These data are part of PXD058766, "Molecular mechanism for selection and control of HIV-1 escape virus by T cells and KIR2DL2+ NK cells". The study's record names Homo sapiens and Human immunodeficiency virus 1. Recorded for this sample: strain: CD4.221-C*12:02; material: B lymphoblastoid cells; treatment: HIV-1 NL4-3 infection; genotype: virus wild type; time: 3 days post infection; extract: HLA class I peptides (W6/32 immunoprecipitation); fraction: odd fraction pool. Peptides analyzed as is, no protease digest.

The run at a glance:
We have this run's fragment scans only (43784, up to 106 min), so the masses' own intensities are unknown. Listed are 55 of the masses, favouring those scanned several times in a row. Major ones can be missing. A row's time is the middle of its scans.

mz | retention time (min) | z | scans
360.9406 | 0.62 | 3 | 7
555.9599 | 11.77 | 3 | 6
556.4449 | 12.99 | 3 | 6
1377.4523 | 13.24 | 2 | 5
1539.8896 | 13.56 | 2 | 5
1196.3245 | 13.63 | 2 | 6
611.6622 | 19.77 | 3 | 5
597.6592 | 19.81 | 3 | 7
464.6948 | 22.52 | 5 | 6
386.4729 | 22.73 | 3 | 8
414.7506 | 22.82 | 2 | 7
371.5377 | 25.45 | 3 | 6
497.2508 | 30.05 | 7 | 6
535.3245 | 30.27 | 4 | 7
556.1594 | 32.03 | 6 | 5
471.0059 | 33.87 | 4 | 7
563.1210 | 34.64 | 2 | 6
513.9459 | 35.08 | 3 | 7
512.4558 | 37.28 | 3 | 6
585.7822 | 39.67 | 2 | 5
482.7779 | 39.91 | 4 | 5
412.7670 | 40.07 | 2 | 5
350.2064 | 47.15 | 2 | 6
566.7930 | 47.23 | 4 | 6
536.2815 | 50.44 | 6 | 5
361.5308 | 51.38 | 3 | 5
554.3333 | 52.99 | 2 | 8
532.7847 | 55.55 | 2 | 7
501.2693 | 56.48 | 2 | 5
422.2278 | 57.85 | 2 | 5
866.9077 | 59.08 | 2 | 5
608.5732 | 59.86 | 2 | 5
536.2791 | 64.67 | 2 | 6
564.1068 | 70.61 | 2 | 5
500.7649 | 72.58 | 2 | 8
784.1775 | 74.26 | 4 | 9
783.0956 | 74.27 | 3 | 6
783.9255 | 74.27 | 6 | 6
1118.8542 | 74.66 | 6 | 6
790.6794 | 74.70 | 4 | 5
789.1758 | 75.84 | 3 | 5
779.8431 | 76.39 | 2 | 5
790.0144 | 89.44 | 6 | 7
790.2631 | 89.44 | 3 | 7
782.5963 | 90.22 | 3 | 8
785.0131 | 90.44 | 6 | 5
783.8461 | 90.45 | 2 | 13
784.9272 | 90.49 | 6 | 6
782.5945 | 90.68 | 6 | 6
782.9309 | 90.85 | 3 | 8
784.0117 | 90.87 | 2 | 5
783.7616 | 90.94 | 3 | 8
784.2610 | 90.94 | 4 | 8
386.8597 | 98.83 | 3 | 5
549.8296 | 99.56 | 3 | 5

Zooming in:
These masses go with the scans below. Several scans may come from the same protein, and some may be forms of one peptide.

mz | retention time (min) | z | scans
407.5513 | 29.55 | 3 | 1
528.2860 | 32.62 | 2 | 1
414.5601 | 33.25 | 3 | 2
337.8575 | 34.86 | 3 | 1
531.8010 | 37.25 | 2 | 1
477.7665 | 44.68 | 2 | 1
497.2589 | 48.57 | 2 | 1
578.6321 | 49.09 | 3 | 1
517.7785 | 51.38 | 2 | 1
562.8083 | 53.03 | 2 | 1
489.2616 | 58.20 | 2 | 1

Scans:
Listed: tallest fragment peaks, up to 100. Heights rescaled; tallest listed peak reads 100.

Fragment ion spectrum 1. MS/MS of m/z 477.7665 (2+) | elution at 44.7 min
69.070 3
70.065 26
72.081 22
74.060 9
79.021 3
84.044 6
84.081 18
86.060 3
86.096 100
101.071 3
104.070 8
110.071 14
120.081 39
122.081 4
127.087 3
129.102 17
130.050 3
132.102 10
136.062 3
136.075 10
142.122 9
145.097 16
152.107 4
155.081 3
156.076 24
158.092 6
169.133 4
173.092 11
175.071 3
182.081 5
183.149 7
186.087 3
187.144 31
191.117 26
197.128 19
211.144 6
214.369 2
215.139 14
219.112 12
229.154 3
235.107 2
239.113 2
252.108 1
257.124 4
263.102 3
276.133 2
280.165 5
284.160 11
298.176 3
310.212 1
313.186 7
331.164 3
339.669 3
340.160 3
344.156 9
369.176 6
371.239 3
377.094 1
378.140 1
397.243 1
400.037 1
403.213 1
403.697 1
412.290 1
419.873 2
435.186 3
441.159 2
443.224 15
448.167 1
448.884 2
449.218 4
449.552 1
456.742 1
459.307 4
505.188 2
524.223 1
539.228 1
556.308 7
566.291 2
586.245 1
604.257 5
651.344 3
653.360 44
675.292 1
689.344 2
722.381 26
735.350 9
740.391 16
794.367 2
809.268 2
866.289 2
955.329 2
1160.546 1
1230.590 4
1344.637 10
Peak labels: 156.076 is y1; 257.124 is y2; 344.156 is y3; 443.224 is y4; 556.308 is y5; 653.360 is y6; 740.391 is y7; 215.139 is b2; 239.113 is y2-18; 722.381 is y7-18; 197.128 is b2-18; 284.160 is b3-18; 187.144 is a2; 183.149 is internal-PI-28; 211.144 is internal-PI; 280.165 is internal-SPI-18; 298.176 is internal-SPI; 310.212 is internal-PIV; 397.243 is internal-SPIV; 70.065 is imm(P); 72.081 is imm(V); 74.060 is imm(T); 86.096 is imm(L/I); 110.071 is imm(H)
Best hit: LTSPIVSTH
Assignment confidence: 0.99
Other possibilities: nothing close

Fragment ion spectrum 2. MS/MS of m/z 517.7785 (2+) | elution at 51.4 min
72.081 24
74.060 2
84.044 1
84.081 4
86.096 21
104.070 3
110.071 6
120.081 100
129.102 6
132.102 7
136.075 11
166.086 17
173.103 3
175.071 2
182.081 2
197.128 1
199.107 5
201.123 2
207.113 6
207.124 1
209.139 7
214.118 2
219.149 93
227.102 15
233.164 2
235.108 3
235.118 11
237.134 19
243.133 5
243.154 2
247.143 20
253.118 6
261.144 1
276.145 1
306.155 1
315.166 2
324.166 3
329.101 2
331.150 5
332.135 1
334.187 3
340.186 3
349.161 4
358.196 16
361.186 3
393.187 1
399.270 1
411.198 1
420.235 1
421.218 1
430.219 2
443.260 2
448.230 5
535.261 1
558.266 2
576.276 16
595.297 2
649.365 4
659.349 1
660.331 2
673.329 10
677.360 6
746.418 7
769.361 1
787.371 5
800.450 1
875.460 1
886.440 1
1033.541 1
Peak labels: 132.102 is y1; 261.144 is y2; 358.196 is y3; 800.450 is y7; 235.108 is b2; 677.360 is b6; 243.133 is y2-18; 340.186 is y3-18; 659.349 is b6-18; 660.331 is b6-17; 207.113 is a2; 649.365 is a6; 84.044 is imm(E-18); 84.081 is imm(K-17); 86.096 is imm(L/I); 136.075 is imm(Y)
Best hit: YAKNSLPEL
Assignment confidence: 0.99
Other possibilities: nothing close
Probably mixed in: FVNPHVSSF, charge 2, m/z 517.26; its peaks: 166.086 is y1; 247.143 is b2; 253.118 is y2; 361.186 is b3; 576.276 is y5; 595.297 is b5; 673.329 is y6; 787.371 is y7; 886.440 is y8

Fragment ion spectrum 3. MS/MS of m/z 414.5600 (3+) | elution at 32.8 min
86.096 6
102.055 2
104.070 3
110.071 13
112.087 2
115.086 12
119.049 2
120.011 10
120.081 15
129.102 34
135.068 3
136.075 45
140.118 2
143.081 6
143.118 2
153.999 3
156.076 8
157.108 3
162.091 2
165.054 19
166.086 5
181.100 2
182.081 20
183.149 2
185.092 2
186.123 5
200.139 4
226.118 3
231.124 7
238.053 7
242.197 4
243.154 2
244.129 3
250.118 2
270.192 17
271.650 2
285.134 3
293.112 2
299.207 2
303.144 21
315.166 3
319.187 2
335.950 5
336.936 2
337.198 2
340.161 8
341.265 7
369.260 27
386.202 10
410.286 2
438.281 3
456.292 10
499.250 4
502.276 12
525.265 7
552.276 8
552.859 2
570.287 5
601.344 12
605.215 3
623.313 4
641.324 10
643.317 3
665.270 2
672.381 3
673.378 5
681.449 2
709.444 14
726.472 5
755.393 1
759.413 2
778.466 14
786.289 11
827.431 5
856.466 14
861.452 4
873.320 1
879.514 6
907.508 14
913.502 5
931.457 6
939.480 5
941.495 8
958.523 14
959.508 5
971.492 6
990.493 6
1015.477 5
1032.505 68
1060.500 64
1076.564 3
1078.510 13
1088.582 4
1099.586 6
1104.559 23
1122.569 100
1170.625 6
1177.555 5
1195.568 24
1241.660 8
Peak labels: 166.086 is y1; 303.144 is y2; 502.276 is y4; 601.344 is y5; 672.381 is y6; 759.413 is y7; 856.466 is y8; 971.492 is y9; 1099.586 is y10; 1170.625 is y11; 143.081 is b2; 386.202 is b4; 570.287 is b6; 641.324 is b7; 285.134 is y2-18; 185.092 is b4-17^2; 552.276 is b6-18; 623.313 is b7-18; 115.086 is a2; 1241.660 is p; 110.071 is imm(H); 120.081 is imm(F)
Best hit: AAKDPSAVAKHF
Assignment confidence: 0.99
Other possibilities: nothing close

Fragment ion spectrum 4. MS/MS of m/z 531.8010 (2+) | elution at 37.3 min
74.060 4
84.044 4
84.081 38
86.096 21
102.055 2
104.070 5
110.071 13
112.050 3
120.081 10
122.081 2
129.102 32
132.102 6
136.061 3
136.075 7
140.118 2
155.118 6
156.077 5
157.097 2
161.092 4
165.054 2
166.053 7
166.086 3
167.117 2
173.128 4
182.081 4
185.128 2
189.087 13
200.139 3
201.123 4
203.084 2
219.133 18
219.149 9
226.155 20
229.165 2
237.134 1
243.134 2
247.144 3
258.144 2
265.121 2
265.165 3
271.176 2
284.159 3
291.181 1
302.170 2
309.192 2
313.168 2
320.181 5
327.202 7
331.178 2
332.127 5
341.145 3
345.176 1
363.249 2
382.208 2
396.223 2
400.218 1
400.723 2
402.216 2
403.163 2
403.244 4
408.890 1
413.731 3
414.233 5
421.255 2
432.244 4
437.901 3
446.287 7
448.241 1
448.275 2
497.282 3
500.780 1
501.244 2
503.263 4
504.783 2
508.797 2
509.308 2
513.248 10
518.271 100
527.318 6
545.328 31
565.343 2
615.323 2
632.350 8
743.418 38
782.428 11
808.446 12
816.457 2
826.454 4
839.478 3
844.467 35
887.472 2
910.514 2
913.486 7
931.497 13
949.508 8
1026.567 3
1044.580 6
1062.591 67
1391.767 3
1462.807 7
Peak labels: 132.102 is y1; 219.133 is y2; 320.181 is y3; 448.275 is y4; 545.328 is y5; 816.457 is y7; 247.144 is b2; 403.244 is b3; 518.271 is b4; 615.323 is b5; 743.418 is b6; 844.467 is b7; 931.497 is b8; 201.123 is y2-18; 302.170 is y3-18; 527.318 is y5-18; 400.218 is y7-17^2; 501.244 is b4-17; 826.454 is b7-18; 413.731 is b7-18^2; 913.486 is b8-18; 219.149 is a2; 1062.591 is p; 161.092 is internal-TS-28; 189.087 is internal-TS; 226.155 is internal-PK; 309.192 is internal-PKT-18; 327.202 is internal-PKT; 414.233 is internal-PKTS; 497.282 is internal-RDPK; 74.060 is imm(T); 84.081 is imm(K-17); 86.096 is imm(L/I); 120.081 is imm(F)
Best hit: FVRDPKTSL
Assignment confidence: 0.99
Other possibilities: nothing close

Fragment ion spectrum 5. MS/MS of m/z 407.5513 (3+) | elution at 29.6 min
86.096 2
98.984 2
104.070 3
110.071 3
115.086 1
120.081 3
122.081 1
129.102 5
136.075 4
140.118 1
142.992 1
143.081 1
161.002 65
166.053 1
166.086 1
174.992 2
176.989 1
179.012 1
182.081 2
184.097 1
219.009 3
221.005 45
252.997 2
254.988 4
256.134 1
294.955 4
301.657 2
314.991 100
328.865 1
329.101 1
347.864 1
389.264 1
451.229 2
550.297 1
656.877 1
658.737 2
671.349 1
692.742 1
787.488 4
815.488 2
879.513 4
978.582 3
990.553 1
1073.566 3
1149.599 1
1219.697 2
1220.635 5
Peak labels: 166.086 is y1; 451.229 is y3; 550.297 is y4; 1149.599 is y9; 143.081 is b2; 671.349 is b6; 115.086 is a2; 1220.635 is p; 120.081 is imm(F)
Best hit: AAREKDVERF
Assignment confidence: 0.90
Other possibilities: nothing close

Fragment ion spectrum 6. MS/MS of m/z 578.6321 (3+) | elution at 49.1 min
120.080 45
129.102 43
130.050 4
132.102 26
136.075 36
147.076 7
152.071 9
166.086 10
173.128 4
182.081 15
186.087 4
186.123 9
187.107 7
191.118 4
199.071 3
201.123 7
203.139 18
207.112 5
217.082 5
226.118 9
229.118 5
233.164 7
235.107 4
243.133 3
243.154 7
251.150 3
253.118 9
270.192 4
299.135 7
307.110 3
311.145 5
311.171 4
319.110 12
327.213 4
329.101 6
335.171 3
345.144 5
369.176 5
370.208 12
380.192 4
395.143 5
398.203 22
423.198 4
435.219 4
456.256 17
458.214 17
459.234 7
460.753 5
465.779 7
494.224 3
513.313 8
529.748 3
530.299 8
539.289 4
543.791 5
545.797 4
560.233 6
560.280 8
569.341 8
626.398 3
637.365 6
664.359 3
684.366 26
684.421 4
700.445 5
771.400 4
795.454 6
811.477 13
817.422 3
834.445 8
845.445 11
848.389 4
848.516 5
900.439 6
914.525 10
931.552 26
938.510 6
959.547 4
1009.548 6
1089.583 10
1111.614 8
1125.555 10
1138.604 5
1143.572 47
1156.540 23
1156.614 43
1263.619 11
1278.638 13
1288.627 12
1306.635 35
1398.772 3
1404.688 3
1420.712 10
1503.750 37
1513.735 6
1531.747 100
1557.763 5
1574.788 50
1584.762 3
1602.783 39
Peak labels: 132.102 is y1; 203.139 is y2; 834.445 is y7; 1278.638 is y11; 327.213 is b3; 456.256 is b4; 569.341 is b5; 684.366 is b6; 771.400 is b7; 900.439 is b8; 1143.572 is b10; 1306.635 is b11; 1531.747 is b13; 1602.783 is b14; 817.422 is y7-17; 1125.555 is b10-18; 1288.627 is b11-18; 1513.735 is b13-18; 1584.762 is b14-18; 1503.750 is a13; 1574.788 is a14; 136.075 is imm(Y)
Best hit: RAVELDSESRYPQAL
Assignment confidence: 0.99
Other possibilities: nothing close

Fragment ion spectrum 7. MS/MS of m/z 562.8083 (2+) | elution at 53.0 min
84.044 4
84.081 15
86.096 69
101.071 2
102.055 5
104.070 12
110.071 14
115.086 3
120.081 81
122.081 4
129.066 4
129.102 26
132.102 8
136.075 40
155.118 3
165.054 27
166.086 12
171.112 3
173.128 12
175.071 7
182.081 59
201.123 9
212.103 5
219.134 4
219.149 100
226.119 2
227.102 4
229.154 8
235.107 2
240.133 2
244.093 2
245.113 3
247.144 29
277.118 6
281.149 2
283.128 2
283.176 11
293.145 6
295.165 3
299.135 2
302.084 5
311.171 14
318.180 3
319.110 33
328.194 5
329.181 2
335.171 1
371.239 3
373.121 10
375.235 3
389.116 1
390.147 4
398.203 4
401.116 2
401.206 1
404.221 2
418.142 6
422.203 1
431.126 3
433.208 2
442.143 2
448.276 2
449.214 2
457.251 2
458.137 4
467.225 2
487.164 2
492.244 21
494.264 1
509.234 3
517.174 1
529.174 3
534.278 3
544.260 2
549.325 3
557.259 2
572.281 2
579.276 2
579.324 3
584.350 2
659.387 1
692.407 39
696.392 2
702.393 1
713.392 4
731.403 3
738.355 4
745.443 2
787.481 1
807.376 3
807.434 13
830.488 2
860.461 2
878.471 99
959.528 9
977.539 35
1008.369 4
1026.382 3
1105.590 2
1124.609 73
Peak labels: 166.086 is y1; 579.324 is y4; 692.407 is y5; 807.434 is y6; 404.221 is y6^2; 878.471 is y7; 977.539 is y8; 247.144 is b2; 318.180 is b3; 433.208 is b4; 702.393 is b6; 830.488 is b7; 959.528 is b8; 277.118 is y2-18; 860.461 is y7-18; 219.149 is a2; 1124.609 is p; 171.112 is internal-VA; 84.044 is imm(E-18); 84.081 is imm(K-17); 86.096 is imm(L/I); 102.055 is imm(E); 120.081 is imm(F)
Best hit: FVADLRKEF
Assignment confidence: 0.99
Other possibilities: nothing close

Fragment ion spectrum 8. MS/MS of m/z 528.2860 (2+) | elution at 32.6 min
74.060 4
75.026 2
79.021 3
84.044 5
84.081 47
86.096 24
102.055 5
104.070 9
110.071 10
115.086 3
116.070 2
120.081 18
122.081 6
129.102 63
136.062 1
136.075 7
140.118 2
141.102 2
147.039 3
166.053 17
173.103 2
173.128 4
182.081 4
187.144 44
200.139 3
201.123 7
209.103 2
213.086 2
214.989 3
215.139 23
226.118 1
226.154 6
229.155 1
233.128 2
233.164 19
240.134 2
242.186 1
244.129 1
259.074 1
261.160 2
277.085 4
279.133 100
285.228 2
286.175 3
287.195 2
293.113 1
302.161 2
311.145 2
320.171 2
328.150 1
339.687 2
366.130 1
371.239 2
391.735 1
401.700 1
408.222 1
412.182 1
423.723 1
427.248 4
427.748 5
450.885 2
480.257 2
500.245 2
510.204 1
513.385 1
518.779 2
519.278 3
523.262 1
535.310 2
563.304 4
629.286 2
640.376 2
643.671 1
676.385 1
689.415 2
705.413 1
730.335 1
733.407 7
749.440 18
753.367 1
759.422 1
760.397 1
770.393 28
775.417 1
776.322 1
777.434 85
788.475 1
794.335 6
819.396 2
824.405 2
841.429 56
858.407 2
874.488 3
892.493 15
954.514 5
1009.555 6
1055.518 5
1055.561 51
Peak labels: 182.081 is y1; 279.133 is y2; 770.393 is y6; 841.429 is y7; 954.514 is y8; 215.139 is b2; 286.175 is b3; 640.376 is b6; 777.434 is b7; 874.488 is b8; 753.367 is y6-17; 824.405 is y7-17; 261.160 is b5-18^2; 759.422 is b7-18; 74.060 is a1; 187.144 is a2; 749.440 is a7; 519.278 is p-18^2; 1055.561 is p; 86.096 is imm(L/I); 110.071 is imm(H); 136.075 is imm(Y)
Best hit: TIAPRTHPY
Assignment confidence: 0.99
Other possibilities: nothing close

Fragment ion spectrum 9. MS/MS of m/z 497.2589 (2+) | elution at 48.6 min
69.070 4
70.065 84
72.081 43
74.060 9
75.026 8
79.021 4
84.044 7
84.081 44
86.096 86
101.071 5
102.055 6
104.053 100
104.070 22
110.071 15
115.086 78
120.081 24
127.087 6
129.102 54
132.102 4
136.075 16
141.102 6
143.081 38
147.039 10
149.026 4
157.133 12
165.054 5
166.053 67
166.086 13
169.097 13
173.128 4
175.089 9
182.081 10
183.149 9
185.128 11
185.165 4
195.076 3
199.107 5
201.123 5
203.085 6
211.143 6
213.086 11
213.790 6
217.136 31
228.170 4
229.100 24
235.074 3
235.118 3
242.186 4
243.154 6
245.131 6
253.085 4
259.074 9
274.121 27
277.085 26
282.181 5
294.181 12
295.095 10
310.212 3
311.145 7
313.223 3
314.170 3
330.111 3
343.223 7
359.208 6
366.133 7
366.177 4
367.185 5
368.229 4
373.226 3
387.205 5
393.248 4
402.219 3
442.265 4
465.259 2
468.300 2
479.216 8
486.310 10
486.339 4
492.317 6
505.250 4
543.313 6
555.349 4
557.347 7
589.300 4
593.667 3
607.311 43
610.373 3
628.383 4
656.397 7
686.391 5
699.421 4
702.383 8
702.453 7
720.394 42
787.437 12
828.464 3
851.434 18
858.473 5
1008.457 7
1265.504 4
Peak labels: 166.053 is y1; 295.095 is y2; 366.133 is y3; 479.216 is y4; 607.311 is y5; 720.394 is y6; 851.434 is y7; 143.081 is b2; 274.121 is b3; 387.205 is b4; 628.383 is b6; 699.421 is b7; 828.464 is b8; 277.085 is y2-18; 543.313 is y5-64; 589.300 is y5-18; 656.397 is y6-64; 702.383 is y6-18; 787.437 is y7-64; 858.473 is y8-64; 610.373 is b6-18; 115.086 is a2; 359.208 is a4; 465.259 is p-64^2; 157.133 is internal-IA-28; 175.089 is internal-AM-28; 185.128 is internal-IA; 203.085 is internal-AM; 217.136 is internal-ML-28; 242.186 is internal-LK; 245.131 is internal-ML; 313.223 is internal-KIA; 314.170 is internal-IAE; 373.226 is internal-MLK; 442.265 is internal-KIAE; 486.310 is internal-MLKI; 84.044 is imm(E-18); 84.081 is imm(K-17); 86.096 is imm(L/I); 102.055 is imm(E); 104.053 is imm(M)
Best hit: AAMLKIAEM[+15.9949]
Assignment confidence: 0.99
Other possibilities: nothing close

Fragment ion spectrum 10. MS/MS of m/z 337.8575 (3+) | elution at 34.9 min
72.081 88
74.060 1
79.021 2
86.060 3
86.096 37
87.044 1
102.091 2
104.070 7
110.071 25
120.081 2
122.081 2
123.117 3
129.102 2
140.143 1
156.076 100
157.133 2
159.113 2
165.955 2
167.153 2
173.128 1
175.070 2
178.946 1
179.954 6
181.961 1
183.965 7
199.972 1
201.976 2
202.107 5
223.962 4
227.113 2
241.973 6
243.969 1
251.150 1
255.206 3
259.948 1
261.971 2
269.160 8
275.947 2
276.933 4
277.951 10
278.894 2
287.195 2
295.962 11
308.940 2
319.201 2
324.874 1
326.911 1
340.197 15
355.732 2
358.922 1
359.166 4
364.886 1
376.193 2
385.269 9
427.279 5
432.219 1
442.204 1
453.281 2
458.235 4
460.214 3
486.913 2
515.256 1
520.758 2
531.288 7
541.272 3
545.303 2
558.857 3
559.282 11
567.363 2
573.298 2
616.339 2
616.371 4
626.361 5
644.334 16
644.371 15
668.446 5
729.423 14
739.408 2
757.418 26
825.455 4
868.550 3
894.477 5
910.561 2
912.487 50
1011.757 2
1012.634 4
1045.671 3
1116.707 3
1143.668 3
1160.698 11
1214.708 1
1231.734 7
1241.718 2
Peak labels: 156.076 is y1; 269.160 is y2; 340.197 is y3; 453.281 is y4; 825.455 is y7; 912.487 is y8; 458.235 is b4; 559.282 is b5; 251.150 is y2-18; 894.477 is y8-18; 541.272 is b5-18; 159.113 is a2; 531.288 is a5; 359.166 is internal-SRD; 460.214 is internal-SRDT; 72.081 is imm(V); 74.060 is imm(T); 86.096 is imm(L/I); 110.071 is imm(H)
Best hit: VSRDTIAIH
Assignment confidence: 0.99
Other possibilities: nothing close

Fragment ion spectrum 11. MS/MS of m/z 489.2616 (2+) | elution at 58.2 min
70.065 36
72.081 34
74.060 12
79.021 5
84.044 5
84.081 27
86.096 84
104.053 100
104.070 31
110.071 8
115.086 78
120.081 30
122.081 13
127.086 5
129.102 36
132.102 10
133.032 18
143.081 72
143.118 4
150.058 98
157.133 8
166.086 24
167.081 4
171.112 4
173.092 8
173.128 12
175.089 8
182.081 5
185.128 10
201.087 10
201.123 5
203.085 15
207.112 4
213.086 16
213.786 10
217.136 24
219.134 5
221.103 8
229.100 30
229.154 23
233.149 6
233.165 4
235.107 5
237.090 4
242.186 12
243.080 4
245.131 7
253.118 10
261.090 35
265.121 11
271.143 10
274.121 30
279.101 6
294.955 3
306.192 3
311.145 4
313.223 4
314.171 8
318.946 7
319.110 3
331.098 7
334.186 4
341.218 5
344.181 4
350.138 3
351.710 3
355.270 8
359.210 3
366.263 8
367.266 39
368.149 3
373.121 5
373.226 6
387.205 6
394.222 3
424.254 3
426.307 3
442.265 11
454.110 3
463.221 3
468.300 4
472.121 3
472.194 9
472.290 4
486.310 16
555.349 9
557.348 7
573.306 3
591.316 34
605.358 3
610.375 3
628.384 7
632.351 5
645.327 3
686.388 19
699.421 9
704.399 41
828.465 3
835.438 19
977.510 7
Against scan 9, this peptide measures about 15.99 Da lighter. The peaks in common include that scan's b2, b3, b4, b6, b7 and b8. Moved by the same mass: that scan's y1 to 150.058, y2 to 279.101, y3 to 350.138, y4 to 463.221, y5 to 591.316.
Peak labels: 150.058 is y1; 279.101 is y2; 350.138 is y3; 463.221 is y4; 591.316 is y5; 704.399 is y6; 835.438 is y7; 143.081 is b2; 274.121 is b3; 387.205 is b4; 628.384 is b6; 699.421 is b7; 828.465 is b8; 261.090 is y2-18; 573.306 is y5-18; 686.388 is y6-18; 610.375 is b6-18; 115.086 is a2; 359.210 is a4; 977.510 is p; 157.133 is internal-IA-28; 173.092 is internal-AE-28; 175.089 is internal-AM-28; 185.128 is internal-IA; 201.087 is internal-AE; 203.085 is internal-AM; 217.136 is internal-ML-28; 242.186 is internal-LK; 245.131 is internal-ML; 313.223 is internal-KIA; 314.171 is internal-IAE; 355.270 is internal-LKI; 373.226 is internal-MLK; 426.307 is internal-LKIA; 442.265 is internal-KIAE; 486.310 is internal-MLKI; 84.044 is imm(E-18); 84.081 is imm(K-17); 86.096 is imm(L/I); 104.053 is imm(M)
Best hit: AAMLKIAEM
Assignment confidence: 0.99
Other possibilities: nothing close

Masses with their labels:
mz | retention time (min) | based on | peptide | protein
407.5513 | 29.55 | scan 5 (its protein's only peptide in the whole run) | AAREKDVERF | SRSF5 (rests on one peptide)
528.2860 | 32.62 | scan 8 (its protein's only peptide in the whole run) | TIAPRTHPY | USF2 (rests on one peptide)
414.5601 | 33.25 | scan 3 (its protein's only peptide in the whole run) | AAKDPSAVAKHF | GPI (rests on one peptide)
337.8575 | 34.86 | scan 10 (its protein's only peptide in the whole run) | VSRDTIAIH | TEX2 (rests on one peptide)
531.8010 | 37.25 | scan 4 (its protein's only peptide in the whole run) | FVRDPKTSL | KSR1 (rests on one peptide)
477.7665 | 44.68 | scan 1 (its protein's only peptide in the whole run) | LTSPIVSTH | ANKRD13D (rests on one peptide)
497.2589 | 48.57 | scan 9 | AAMLKIAEM[+15.9949] | BYSL
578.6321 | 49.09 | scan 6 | RAVELDSESRYPQAL | MITD1
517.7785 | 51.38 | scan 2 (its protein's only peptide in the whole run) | YAKNSLPEL | CHORDC1 (rests on one peptide)
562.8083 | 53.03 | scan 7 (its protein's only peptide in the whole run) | FVADLRKEF | PMM2 (rests on one peptide)
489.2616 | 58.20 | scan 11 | AAMLKIAEM | BYSL